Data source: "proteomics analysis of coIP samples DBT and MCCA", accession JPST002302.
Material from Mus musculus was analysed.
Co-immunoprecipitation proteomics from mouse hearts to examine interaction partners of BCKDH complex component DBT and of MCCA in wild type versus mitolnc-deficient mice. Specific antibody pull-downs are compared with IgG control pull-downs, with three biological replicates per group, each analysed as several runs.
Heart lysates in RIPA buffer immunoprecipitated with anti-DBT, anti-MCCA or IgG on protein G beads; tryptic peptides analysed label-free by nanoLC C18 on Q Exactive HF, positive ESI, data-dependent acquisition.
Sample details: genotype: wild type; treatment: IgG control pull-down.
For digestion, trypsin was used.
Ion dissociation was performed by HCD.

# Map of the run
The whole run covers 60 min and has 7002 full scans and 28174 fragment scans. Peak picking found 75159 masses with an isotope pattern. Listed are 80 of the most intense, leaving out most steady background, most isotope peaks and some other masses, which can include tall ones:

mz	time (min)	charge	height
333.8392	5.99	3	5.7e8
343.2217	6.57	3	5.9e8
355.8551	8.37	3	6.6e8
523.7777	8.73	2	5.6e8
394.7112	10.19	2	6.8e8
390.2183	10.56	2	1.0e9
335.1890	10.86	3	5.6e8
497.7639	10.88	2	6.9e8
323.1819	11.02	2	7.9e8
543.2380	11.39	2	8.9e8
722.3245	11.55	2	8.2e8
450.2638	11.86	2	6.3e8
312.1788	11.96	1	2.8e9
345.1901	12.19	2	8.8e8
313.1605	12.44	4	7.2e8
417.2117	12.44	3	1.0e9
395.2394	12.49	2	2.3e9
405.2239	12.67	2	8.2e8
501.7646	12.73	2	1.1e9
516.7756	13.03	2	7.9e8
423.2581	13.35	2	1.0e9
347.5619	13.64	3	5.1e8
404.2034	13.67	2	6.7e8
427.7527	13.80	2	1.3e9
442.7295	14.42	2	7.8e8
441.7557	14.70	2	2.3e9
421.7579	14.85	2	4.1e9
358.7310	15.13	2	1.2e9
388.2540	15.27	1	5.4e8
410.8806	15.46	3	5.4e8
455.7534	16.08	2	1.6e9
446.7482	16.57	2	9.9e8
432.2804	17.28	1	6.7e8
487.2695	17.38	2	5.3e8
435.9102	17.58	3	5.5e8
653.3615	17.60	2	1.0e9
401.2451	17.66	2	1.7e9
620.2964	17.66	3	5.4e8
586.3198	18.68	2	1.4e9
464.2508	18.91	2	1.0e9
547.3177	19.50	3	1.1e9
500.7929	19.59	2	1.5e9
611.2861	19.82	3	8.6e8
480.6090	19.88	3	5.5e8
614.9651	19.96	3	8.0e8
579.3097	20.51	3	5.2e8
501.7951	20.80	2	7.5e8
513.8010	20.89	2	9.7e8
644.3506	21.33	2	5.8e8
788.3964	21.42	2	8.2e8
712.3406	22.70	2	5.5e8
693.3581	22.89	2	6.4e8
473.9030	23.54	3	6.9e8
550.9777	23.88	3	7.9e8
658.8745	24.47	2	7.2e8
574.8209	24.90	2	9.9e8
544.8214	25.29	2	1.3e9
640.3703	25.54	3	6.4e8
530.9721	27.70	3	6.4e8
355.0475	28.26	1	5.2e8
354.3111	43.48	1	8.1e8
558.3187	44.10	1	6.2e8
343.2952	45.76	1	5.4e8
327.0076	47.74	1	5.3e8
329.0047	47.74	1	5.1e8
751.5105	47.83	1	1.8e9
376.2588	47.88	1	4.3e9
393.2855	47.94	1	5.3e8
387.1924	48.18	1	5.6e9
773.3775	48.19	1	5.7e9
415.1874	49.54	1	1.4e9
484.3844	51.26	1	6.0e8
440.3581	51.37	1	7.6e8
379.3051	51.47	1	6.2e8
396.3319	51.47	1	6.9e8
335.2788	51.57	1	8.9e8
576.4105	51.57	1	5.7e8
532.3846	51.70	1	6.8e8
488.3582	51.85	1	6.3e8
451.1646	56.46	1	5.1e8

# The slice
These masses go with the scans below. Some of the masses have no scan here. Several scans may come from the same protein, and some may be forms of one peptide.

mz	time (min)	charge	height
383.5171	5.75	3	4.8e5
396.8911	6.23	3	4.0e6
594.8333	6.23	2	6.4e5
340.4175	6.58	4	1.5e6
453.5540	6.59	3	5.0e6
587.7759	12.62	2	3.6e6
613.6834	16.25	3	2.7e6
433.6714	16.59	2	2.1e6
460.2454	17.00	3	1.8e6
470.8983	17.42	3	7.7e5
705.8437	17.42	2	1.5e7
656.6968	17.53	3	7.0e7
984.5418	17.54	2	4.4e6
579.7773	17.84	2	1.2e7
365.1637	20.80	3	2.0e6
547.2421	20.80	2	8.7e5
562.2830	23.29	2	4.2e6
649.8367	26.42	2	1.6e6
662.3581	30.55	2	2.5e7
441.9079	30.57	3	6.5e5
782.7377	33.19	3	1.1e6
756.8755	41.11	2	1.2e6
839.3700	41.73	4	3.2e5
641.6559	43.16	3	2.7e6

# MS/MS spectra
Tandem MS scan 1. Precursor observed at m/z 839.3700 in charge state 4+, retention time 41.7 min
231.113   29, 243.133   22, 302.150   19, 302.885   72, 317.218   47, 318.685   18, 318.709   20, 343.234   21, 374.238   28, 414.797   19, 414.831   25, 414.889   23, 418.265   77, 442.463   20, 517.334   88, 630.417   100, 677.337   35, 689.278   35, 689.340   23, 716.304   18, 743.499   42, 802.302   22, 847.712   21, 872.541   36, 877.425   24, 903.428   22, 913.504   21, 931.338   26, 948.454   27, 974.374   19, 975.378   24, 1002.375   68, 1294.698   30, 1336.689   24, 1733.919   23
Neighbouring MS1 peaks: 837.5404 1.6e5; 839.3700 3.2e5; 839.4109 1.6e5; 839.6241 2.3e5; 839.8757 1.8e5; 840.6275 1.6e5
Fragment assignments: none
Leading candidate: no confident match

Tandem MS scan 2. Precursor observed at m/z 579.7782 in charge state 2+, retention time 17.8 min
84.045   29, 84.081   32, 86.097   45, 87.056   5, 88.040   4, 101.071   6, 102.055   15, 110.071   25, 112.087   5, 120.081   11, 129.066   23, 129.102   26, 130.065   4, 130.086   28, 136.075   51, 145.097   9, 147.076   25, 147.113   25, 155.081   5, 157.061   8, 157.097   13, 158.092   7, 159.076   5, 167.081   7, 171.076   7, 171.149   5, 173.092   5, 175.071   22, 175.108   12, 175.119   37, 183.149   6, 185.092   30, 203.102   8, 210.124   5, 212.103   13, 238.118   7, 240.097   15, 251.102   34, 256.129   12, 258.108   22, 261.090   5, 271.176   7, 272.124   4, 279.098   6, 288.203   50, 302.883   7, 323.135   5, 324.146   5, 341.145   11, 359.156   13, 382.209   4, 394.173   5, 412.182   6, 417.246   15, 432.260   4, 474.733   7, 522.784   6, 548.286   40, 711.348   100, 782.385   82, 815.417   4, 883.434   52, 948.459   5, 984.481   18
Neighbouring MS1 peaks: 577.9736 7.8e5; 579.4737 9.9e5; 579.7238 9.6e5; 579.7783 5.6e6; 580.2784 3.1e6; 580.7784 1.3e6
Fragment assignments: immonium E-H2O = 84.045 | immonium L/I = 86.097 | immonium E = 102.055 | immonium R-NH3 = 112.087 | immonium Y = 136.075 | internal-TA-CO = 145.097 | a2 = 147.076 | internal-TA-H2O = 155.081 | b2-H2O = 157.061 | y1-NH3 = 158.092 | internal-TA = 173.092 | b2 = 175.071 | internal-TT-CO = 175.108 | y1 = 175.119 | internal-TT-H2O = 185.092 | internal-TT = 203.102 | b3-H2O = 258.108 | internal-ME = 261.090 | y2-NH3 = 271.176 | y2 = 288.203 | b4-H2O = 359.156 | y3 = 417.246 | y4 = 548.286 | y5 = 711.348 | y6 = 782.385 | y7 = 883.434 | y8 = 984.481
Leading candidate: SSTTAYMELR [near certain]
From: a variant or close relative of Igh protein (Igh, Q58E61)

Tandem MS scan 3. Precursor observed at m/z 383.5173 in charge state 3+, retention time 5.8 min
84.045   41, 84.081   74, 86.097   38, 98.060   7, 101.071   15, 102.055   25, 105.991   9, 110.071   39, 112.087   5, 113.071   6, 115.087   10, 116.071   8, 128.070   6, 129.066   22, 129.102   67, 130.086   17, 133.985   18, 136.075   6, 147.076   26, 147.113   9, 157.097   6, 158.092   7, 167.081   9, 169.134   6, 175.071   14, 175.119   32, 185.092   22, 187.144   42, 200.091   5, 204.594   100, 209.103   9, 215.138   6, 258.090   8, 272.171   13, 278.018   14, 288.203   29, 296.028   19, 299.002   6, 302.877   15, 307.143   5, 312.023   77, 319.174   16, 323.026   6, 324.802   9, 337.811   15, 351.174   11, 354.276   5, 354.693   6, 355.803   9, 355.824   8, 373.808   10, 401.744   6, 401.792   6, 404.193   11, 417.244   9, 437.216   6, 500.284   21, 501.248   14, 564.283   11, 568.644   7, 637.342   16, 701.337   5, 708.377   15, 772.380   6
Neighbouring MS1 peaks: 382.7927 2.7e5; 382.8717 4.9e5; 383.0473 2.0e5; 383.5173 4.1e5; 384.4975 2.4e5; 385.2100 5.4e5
Fragment assignments: immonium E-H2O = 84.045 | immonium L/I = 86.097 | immonium E = 102.055 | immonium H = 110.071 | immonium R-NH3 = 112.087 | a2 = 147.076 | y1-NH3 = 158.092 | b2 = 175.071 | y1 = 175.119 | y2 = 288.203 | y5-CH4SO^2+ = 319.174 | y5^2+ = 351.174 | y3 = 417.244 | y7^2+ = 437.216 | y4-CH4SO = 500.284 | y4 = 564.283 | y5-CH4SO = 637.342 | y5 = 701.337 | y6-CH4SO = 708.377 | y6 = 772.380
Leading candidate: SSTTAHM[+15.9949]ELR [likely]

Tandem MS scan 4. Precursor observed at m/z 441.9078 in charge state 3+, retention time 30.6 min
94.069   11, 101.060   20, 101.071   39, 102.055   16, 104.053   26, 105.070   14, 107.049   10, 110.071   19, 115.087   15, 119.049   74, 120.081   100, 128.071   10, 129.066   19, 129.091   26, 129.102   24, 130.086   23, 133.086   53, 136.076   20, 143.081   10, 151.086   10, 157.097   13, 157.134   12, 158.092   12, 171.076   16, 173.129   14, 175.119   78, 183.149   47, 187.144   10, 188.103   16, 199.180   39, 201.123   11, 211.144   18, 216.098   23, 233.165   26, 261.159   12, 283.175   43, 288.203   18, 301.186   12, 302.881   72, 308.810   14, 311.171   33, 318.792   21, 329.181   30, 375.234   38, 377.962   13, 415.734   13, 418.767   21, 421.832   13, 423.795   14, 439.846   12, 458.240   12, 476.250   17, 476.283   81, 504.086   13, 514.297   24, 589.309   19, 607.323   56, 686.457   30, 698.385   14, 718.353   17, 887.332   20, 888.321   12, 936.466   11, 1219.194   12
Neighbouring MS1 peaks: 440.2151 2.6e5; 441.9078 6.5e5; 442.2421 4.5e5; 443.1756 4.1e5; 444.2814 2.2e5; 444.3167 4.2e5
Fragment assignments: immonium Q = 101.071 | immonium M = 104.053 | immonium F = 120.081 | y1-NH3 = 158.092 | y1 = 175.119 | a2 = 188.103 | b2 = 216.098 | y2 = 288.203 | a3 = 301.186 | b3-H2O = 311.171 | b3 = 329.181 | y3 = 375.234 | y7-H2O^2+ = 415.734 | b4-H2O = 458.240 | b4 = 476.250 | y4 = 476.283 | y5-H2O = 589.309 | y5 = 607.323 | y6-NH3 = 718.353
Leading candidate: NTLFLQMTSLR [very likely]
From: Ighg protein (Ighg, Q91Z05)

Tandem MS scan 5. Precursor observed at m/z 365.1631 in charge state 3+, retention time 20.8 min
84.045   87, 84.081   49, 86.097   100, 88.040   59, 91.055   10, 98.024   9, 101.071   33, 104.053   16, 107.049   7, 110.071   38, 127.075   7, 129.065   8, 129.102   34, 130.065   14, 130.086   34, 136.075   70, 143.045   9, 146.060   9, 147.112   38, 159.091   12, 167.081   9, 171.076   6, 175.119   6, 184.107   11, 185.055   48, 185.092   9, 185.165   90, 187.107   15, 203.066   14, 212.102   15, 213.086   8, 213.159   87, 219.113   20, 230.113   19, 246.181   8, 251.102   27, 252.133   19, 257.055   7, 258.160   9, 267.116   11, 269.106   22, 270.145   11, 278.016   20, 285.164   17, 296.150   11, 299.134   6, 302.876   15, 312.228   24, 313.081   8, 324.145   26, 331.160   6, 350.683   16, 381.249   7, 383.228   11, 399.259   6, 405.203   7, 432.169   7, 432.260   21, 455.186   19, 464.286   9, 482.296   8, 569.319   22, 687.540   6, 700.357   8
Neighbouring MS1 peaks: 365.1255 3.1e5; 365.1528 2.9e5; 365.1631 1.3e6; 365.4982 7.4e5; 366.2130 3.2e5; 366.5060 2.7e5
Fragment assignments: immonium K-NH3 = 84.081 | a1 = 88.040 | immonium M = 104.053 | immonium H = 110.071 | y1-H2O = 129.102 | y1-NH3 = 130.086 | immonium Y = 136.075 | y1 = 147.112 | immonium W = 159.091 | a2 = 203.066 | y2 = 246.181 | y4^2+ = 285.164 | y5^2+ = 350.683 | internal-YMH = 432.169 | y3 = 432.260 | internal-MHW = 455.186 | y4 = 569.319 | y5 = 700.357
Leading candidate: DDYMHWVK [near certain]
From: a variant or close relative of Igh protein (Igh, Q505N9)

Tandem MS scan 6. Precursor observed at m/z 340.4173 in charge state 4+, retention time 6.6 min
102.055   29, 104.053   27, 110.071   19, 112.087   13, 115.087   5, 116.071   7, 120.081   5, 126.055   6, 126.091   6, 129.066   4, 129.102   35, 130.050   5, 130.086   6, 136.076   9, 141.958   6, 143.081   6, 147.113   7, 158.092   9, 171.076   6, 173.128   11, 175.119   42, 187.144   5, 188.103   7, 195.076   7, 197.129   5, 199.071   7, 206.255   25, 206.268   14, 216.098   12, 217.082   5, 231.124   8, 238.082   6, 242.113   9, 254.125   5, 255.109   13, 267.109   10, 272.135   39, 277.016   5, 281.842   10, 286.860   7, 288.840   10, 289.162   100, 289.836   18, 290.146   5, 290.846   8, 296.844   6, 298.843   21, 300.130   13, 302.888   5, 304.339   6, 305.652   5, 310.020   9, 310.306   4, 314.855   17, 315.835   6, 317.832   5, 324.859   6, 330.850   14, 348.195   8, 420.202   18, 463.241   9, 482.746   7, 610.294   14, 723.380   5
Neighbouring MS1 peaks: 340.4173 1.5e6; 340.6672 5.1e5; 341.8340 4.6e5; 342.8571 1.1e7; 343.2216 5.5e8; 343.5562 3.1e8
Fragment assignments: immonium E = 102.055 | immonium M = 104.053 | immonium H = 110.071 | immonium R-NH3 = 112.087 | y1-NH3 = 158.092 | y1 = 175.119 | a2 = 188.103 | b2-NH3 = 199.071 | b2 = 216.098 | y2-NH3 = 272.135 | y2 = 289.162 | b5^2+ = 305.652 | y3 = 420.202 | b4-H2O = 463.241 | b5 = 610.294 | b6 = 723.380
Leading candidate: NTKHEISEMNR [near certain]
From: Keratin, type II cytoskeletal 5 (KRT5, P13647, Homo sapiens) (or a close relative), a common contaminant

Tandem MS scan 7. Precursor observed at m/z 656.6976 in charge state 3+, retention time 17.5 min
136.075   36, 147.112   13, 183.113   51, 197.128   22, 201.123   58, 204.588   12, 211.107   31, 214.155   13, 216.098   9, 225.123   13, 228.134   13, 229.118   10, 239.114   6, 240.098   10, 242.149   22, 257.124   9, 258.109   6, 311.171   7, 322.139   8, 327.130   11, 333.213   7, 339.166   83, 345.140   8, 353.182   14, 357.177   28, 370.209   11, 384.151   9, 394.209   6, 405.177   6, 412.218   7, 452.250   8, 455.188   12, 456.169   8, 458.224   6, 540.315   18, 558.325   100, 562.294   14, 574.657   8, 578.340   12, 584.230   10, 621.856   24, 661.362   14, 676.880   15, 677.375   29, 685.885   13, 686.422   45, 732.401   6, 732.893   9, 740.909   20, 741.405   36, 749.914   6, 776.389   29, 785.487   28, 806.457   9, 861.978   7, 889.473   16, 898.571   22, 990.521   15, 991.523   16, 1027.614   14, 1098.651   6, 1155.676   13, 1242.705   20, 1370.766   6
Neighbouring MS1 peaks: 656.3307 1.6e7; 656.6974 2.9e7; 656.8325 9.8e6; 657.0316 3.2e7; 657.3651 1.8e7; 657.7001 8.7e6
Fragment assignments: y1 = 147.112 | a2 = 201.123 | b2-H2O = 211.107 | internal-QL-CO = 214.155 | internal-QS = 216.098 | internal-VQ = 228.134 | b2 = 229.118 | internal-GAE-H2O = 240.098 | internal-QL = 242.149 | internal-QQ = 257.124 | internal-GAE = 258.109 | y3 = 333.213 | b3-H2O = 339.166 | internal-SGAE = 345.140 | b3 = 357.177 | internal-QLQ = 370.209 | internal-PGASV = 412.218 | b4-H2O = 452.250 | y6-H2O = 540.315 | y6 = 558.325 | y12^2+ = 578.340 | y13^2+ = 621.856 | y14-H2O^2+ = 676.880 | y14-NH3^2+ = 677.375 | y14^2+ = 685.885 | y7 = 686.422 | y15-H2O^2+ = 740.909 | y15-NH3^2+ = 741.405 | y15^2+ = 749.914 | y8 = 785.487 | y16^2+ = 806.457 | y17-NH3^2+ = 861.978 | y9 = 898.571 | y10 = 1027.614 | y11 = 1098.651 | y12 = 1155.676 | y13 = 1242.705 | y14 = 1370.766
Leading candidate: EVQLQQSGAELVKPGASVK [near certain]
From: Igh protein (Igh, Q58E61)

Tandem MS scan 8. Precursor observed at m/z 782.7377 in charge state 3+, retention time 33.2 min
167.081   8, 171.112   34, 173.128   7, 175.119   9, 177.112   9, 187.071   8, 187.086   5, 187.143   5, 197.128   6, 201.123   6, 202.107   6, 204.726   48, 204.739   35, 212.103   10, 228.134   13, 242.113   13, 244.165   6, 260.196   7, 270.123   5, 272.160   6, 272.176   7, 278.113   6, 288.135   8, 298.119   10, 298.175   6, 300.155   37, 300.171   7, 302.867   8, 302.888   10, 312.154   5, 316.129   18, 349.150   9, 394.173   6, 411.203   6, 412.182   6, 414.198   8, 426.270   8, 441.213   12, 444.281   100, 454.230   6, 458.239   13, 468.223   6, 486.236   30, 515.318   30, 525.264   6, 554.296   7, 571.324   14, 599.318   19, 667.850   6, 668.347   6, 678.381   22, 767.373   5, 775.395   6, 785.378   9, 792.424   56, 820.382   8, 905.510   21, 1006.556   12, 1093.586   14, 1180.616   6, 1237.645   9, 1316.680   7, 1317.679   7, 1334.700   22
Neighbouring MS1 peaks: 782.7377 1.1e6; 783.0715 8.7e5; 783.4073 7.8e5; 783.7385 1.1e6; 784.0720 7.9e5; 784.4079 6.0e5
Fragment assignments: b2 = 171.112 | internal-SL-CO = 173.128 | internal-GE = 187.071 | internal-SL = 201.123 | internal-NP = 212.103 | internal-IN = 228.134 | internal-PGS = 242.113 | y2 = 260.196 | a3 = 272.160 | internal-WI-CO = 272.176 | internal-NY = 278.113 | internal-EW-CO = 288.135 | internal-EW-H2O = 298.119 | internal-PSL = 298.175 | b3 = 300.155 | internal-WI = 300.171 | internal-EW = 316.129 | internal-NYA = 349.150 | internal-GEIN = 414.198 | y4-H2O = 426.270 | y4 = 444.281 | internal-EINP = 454.230 | a4 = 458.239 | b4-H2O = 468.223 | b4 = 486.236 | y5 = 515.318 | a5 = 571.324 | b5 = 599.318 | y13^2+ = 667.850 | y13^2+ M+1 = 668.347 | y6 = 678.381 | b7-H2O = 767.373 | y7-NH3 = 775.395 | b7 = 785.378 | y7 = 792.424 | y8 = 905.510 | y9 = 1006.556 | y10 = 1093.586 | y11 = 1180.616 | y12 = 1237.645 | y13-H2O = 1316.680 | y13-NH3 = 1317.679 | y13 = 1334.700
Leading candidate: GLEWIGEINPGSSTINYAPSLK [likely]

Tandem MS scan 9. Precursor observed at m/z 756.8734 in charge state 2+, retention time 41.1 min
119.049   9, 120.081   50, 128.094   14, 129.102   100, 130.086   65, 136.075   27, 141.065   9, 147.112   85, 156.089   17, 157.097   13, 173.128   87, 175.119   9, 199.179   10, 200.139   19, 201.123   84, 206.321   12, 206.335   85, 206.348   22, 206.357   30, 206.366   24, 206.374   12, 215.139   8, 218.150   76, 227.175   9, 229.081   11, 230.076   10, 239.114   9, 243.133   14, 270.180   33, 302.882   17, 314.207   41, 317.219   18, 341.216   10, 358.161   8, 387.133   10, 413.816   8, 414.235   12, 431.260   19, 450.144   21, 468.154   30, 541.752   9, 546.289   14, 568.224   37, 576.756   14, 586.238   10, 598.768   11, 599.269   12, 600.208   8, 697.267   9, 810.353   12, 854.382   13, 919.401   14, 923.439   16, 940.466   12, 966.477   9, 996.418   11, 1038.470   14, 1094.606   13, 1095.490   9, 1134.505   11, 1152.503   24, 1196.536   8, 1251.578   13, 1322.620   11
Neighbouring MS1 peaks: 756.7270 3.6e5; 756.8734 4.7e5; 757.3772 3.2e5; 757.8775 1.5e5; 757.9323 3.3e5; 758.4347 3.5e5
Fragment assignments: none
Leading candidate: unknown

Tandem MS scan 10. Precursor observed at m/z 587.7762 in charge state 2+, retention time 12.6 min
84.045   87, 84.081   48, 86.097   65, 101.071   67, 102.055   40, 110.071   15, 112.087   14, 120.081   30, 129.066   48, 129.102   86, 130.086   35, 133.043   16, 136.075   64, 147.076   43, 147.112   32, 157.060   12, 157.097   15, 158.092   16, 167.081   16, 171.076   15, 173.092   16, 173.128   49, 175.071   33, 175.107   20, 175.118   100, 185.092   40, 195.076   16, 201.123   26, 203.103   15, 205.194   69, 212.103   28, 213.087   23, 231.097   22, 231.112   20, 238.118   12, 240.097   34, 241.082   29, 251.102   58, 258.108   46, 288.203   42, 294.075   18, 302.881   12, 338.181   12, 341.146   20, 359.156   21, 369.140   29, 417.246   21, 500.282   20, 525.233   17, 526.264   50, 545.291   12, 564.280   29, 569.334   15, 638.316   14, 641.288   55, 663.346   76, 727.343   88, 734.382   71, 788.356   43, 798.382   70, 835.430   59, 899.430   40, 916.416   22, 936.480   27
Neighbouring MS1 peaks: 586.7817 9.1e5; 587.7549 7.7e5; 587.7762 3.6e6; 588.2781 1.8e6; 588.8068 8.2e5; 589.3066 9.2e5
Against scan 2, this peptide measures about 16.00 Da heavier. The peaks in common include scan 2's b2, y1, y2 and y3. Moved by the same mass: that scan's y4 to 564.280, y5 to 727.343, y6 to 798.382, y7 to 899.430.
Fragment assignments: immonium E-H2O = 84.045 | immonium L/I = 86.097 | immonium E = 102.055 | immonium R-NH3 = 112.087 | immonium Y = 136.075 | a2 = 147.076 | b2-H2O = 157.060 | y1-NH3 = 158.092 | b2 = 175.071 | y1 = 175.118 | b3-H2O = 258.108 | y2 = 288.203 | b4-H2O = 359.156 | y3 = 417.246 | y4-CH4SO = 500.282 | y4 = 564.280 | y5-CH4SO = 663.346 | y5 = 727.343 | y6-CH4SO = 734.382 | y6 = 798.382 | y7-CH4SO = 835.430 | y7 = 899.430 | y8-CH4SO = 936.480
Leading candidate: SSTTAYM[+15.9949]ELR [near certain]
From: a variant or close relative of Igh protein (Igh, Q58E61)

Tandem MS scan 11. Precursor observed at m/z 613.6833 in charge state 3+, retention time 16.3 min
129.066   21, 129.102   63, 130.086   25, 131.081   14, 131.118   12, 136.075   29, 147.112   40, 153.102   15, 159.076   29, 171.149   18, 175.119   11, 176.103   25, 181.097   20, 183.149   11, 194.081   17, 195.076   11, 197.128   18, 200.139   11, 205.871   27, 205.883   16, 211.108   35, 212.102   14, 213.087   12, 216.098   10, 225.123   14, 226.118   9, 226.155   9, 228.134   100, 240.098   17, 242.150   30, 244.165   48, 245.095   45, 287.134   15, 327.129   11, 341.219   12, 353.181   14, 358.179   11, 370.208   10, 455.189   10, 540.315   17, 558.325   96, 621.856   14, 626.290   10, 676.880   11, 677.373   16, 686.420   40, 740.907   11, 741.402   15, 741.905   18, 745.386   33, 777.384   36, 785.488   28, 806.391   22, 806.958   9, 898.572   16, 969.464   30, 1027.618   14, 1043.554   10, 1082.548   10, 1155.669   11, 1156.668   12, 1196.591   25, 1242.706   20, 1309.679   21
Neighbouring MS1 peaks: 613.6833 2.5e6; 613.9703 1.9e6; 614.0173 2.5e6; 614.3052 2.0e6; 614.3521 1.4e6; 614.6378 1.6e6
Against scan 7, the neutral mass is about 129.04 Da lighter. Shared peaks include that scan's y6, y7, y8, y9, y10, y12, y13 and y13^2+. Shifted by that mass: scan 7's b3 to 228.134 (b2 here).
Fragment assignments: y1-H2O = 129.102 | y1-NH3 = 130.086 | y1 = 147.112 | a2 = 200.139 | b2-NH3 = 211.108 | internal-SGA = 216.098 | internal-PGA = 226.118 | b2 = 228.134 | b3 = 341.219 | internal-QLQ = 370.208 | y6-H2O = 540.315 | y6 = 558.325 | y13^2+ = 621.856 | y14-H2O^2+ = 676.880 | y14-NH3^2+ = 677.373 | y7 = 686.420 | y15-H2O^2+ = 740.907 | y8 = 785.488 | y9 = 898.572 | y10 = 1027.618 | y12 = 1155.669 | y12 M+1 = 1156.668 | y13 = 1242.706
Leading candidate: VQLQQSGAELVKPGASVK [near certain]
From: Igh protein (Igh, Q58E61)
Probably co-isolated: TGQPM[+15.9949]INLYTDRETGK [z=3] - b2 = 159.076 | b3 = 287.134 | y8 = 969.464 | y9 = 1082.548 | y10 = 1196.591 | y11 = 1309.679

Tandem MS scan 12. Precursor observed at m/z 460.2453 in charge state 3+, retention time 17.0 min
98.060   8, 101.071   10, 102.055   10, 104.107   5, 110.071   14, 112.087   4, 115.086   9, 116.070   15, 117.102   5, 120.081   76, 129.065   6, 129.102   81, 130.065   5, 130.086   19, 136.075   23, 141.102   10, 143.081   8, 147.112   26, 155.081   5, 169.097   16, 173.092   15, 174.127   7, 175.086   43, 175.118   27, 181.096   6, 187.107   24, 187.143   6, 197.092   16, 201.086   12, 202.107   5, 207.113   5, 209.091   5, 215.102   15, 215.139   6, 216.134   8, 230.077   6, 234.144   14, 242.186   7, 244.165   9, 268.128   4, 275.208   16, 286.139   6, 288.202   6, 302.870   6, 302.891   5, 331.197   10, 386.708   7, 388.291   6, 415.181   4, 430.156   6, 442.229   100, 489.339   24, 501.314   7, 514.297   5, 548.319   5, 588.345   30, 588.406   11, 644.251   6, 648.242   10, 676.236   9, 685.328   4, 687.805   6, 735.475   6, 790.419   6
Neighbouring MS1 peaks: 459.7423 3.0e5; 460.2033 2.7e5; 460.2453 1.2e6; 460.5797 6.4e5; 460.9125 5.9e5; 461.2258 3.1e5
Fragment assignments: immonium E = 102.055 | immonium F = 120.081 | y1-H2O = 129.102 | y1-NH3 = 130.086 | y1 = 147.112 | a2 = 187.107 | b2-H2O = 197.092 | b2 = 215.102 | b3-H2O = 268.128 | y2 = 275.208 | b3 = 286.139 | y3 = 388.291 | b4 = 415.181 | internal-AEND = 430.156 | y4 = 489.339 | y5 = 588.406 | b6 = 644.251 | y6 = 735.475
Leading candidate: [+26.0157]-TSAENDFVTIKK [very likely]
From: Keratin, type II cytoskeletal 2 epidermal (Krt2, Q3TTY5) (or a close relative), a common contaminant

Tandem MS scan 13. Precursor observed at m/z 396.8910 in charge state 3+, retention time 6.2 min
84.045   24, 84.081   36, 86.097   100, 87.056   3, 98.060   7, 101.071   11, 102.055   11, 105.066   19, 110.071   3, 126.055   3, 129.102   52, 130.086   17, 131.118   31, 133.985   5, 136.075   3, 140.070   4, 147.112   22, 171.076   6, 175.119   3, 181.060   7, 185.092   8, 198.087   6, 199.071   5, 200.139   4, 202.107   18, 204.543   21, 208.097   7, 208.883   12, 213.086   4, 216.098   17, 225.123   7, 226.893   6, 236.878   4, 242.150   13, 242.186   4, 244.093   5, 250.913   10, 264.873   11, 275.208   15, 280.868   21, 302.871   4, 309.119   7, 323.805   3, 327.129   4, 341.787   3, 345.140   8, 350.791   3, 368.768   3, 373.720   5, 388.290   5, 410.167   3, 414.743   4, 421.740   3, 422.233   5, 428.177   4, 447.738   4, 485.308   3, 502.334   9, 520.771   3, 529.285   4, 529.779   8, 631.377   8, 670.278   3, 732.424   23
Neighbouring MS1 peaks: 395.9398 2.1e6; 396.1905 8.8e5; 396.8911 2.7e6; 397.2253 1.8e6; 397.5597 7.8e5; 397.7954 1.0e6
Fragment assignments: immonium E-H2O = 84.045 | immonium K-NH3 = 84.081 | immonium L/I = 86.097 | immonium N = 87.056 | immonium Q = 101.071 | immonium E = 102.055 | y1-H2O = 129.102 | y1-NH3 = 130.086 | y1 = 147.112 | b2-NH3 = 225.123 | b2 = 242.150 | y2 = 275.208 | internal-TEN-H2O = 327.129 | internal-TEN = 345.140 | y3 = 388.290 | y7-H2O^2+ = 421.740 | y7-NH3^2+ = 422.233 | y4-NH3 = 485.308 | y4 = 502.334 | y9-H2O^2+ = 529.285 | y9-NH3^2+ = 529.779 | y5 = 631.377 | y6 = 732.424
Leading candidate: LQSQTENLKK [near certain]

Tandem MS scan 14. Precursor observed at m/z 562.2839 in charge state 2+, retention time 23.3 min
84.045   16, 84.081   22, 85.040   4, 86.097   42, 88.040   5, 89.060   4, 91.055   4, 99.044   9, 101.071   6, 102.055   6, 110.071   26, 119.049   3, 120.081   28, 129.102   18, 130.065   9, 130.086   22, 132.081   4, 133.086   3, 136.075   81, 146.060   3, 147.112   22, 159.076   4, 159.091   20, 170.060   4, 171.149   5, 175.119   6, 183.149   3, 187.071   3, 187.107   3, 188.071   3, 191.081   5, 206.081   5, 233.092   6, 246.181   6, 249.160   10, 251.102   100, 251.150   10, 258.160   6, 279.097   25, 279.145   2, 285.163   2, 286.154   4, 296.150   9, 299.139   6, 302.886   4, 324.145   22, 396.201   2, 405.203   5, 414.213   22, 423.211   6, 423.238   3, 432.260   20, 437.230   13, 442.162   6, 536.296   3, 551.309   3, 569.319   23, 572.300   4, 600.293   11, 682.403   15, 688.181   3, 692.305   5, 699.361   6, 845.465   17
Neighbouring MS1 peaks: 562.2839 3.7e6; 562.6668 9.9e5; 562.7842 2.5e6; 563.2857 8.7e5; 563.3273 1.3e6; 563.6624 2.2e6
Fragment assignments: immonium K-NH3 = 84.081 | immonium L/I = 86.097 | a1 = 88.040 | immonium H = 110.071 | y1-H2O = 129.102 | y1-NH3 = 130.086 | immonium Y = 136.075 | y1 = 147.112 | immonium W = 159.091 | y2 = 246.181 | a2 = 251.102 | internal-LH = 251.150 | internal-WV-CO = 258.160 | b2 = 279.097 | y4^2+ = 285.163 | internal-WV = 286.154 | internal-HW-CO = 296.150 | internal-HW = 324.145 | internal-YLH = 414.213 | internal-HWV = 423.211 | y6^2+ = 423.238 | y3 = 432.260 | internal-LHW = 437.230 | b3 = 442.162 | internal-LHWV = 536.296 | y4-H2O = 551.309 | y4 = 569.319 | internal-YLHW = 600.293 | y5 = 682.403 | b5 = 692.305 | y6 = 845.465
Leading candidate: DYYLHWVK [likely]; else DYYIHWVK [long shot]
From: Single chain Fv (scFv-A36, A0A679F8Q6)

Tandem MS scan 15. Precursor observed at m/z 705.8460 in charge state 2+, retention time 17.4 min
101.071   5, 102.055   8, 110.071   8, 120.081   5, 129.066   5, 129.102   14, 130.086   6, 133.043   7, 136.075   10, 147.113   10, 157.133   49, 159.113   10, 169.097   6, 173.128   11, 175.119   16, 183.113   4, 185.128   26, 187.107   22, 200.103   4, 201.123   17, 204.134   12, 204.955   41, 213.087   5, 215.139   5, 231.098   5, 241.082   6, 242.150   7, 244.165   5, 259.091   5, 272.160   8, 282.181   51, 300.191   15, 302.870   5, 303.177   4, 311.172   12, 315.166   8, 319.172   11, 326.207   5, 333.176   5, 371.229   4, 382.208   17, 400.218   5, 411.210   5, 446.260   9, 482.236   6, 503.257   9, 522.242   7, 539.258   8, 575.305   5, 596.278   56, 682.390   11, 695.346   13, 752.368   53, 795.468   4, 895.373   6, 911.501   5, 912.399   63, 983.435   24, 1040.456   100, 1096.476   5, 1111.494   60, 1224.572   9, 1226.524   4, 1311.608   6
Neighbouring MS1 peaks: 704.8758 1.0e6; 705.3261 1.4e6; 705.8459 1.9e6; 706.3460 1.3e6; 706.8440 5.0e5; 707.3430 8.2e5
Fragment assignments: internal-AG-CO = 101.071 | internal-AG = 129.066 | immonium C(cam) = 133.043 | immonium Y = 136.075 | internal-LA-CO = 157.133 | a2 = 159.113 | b2-H2O = 169.097 | internal-SL-CO = 173.128 | y1 = 175.119 | internal-SL-H2O = 183.113 | internal-LA = 185.128 | b2 = 187.107 | internal-AGA = 200.103 | internal-SL = 201.123 | internal-LAG = 242.150 | internal-SLA = 272.160 | b3-H2O = 282.181 | b3 = 300.191 | y3 = 319.172 | b4 = 371.229 | y4 = 482.236 | y5 = 539.258 | y6 = 596.278 | y7 = 695.346 | y8 = 752.368 | y9-NH3 = 895.373 | y9 = 912.399 | y10 = 983.435 | y11 = 1040.456 | y12 = 1111.494 | y13 = 1224.572 | y14 = 1311.608
Leading candidate: VSLAGAC[+57.0215]GVGGYGSR [near certain]
From: Keratin, type II cytoskeletal 5 (KRT5, P13647, Homo sapiens) (or a close relative), a common contaminant

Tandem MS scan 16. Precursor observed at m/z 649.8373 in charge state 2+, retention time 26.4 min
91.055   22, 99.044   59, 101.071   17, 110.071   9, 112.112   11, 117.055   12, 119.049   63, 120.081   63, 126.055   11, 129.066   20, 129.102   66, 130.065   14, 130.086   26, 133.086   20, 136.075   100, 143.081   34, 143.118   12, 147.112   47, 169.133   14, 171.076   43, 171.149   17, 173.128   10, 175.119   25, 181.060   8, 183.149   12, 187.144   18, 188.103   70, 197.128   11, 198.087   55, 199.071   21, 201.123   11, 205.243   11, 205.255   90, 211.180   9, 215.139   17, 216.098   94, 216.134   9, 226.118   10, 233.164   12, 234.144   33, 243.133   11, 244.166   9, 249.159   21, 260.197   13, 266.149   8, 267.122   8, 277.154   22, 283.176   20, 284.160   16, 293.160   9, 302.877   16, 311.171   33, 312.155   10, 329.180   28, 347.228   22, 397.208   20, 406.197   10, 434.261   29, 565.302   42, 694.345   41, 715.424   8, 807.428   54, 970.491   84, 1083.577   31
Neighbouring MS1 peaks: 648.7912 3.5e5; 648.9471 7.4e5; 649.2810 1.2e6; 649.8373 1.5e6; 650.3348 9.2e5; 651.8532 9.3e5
Fragment assignments: y1-H2O = 129.102 | y1-NH3 = 130.086 | immonium Y = 136.075 | y1 = 147.112 | internal-SL-CO = 173.128 | internal-TL-CO = 187.144 | a2 = 188.103 | internal-TL-H2O = 197.128 | b2-H2O = 198.087 | b2-NH3 = 199.071 | internal-SL = 201.123 | internal-TL = 215.139 | b2 = 216.098 | internal-LQ[+0.9840] = 243.133 | internal-LY-CO = 249.159 | y2 = 260.197 | internal-LY = 277.154 | b3-H2O = 311.171 | b3-NH3 = 312.155 | b3 = 329.180 | y3 = 347.228 | internal-YLQ[+0.9840] = 406.197 | y4 = 434.261 | y5 = 565.302 | y6 = 694.345 | y7 = 807.428 | y8 = 970.491 | y9 = 1083.577
Leading candidate: NTLYLQ[+0.9840]MSSLK [near certain]
From: MAb 44B1 heavy chain (HC, A0A0E4B366)

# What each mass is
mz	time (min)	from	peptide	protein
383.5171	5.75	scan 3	SSTTAHM[+15.9949]ELR (uncertain)	-
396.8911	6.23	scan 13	LQSQTENLKK	-
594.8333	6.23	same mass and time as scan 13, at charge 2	LQSQTENLKK	-
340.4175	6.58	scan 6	NTKHEISEMNR	KRT5 of Homo sapiens (or a close relative), a contaminant
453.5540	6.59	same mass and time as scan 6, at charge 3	NTKHEISEMNR	KRT5 of Homo sapiens (or a close relative), a contaminant
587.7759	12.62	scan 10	SSTTAYM[+15.9949]ELR	a variant or close relative of Igh
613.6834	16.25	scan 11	VQLQQSGAELVKPGASVK	Igh
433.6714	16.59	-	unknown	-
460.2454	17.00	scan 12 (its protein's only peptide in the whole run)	[+26.0157]-TSAENDFVTIKK	Krt2 (or a close relative), a contaminant (rests on one peptide)
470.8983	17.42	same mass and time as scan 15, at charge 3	VSLAGAC[+57.0215]GVGGYGSR	KRT5 of Homo sapiens (or a close relative), a contaminant
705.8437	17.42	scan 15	VSLAGAC[+57.0215]GVGGYGSR	KRT5 of Homo sapiens (or a close relative), a contaminant
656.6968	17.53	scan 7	EVQLQQSGAELVKPGASVK	Igh
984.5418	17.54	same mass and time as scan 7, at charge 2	EVQLQQSGAELVKPGASVK	Igh
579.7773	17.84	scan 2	SSTTAYMELR	a variant or close relative of Igh
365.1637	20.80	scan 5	DDYMHWVK	a variant or close relative of Igh
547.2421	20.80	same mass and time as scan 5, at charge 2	DDYMHWVK	a variant or close relative of Igh
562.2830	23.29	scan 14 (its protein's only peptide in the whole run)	DYYLHWVK (I or L uncertain)	scFv-A36 (rests on one peptide)
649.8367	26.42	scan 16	NTLYLQ[+0.9840]MSSLK	MAb 44B1 heavy chain (A0A0E4B366)
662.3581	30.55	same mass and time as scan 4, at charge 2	NTLFLQMTSLR	Ighg
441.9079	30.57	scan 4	NTLFLQMTSLR	Ighg
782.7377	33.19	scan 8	GLEWIGEINPGSSTINYAPSLK (uncertain)	-
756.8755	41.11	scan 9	unknown	-
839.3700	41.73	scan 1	unknown	-
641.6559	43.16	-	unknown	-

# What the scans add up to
- Scans 2, 7, 10 and 11: 3 peptides of Igh protein (Igh, Q58E61) or of its close relatives.
- Scans 6 and 15: 2 peptides of Keratin, type II cytoskeletal 5 (KRT5, P13647, Homo sapiens), a common contaminant. These scans cover residues 49-63 and 381-391 of its 590 residues.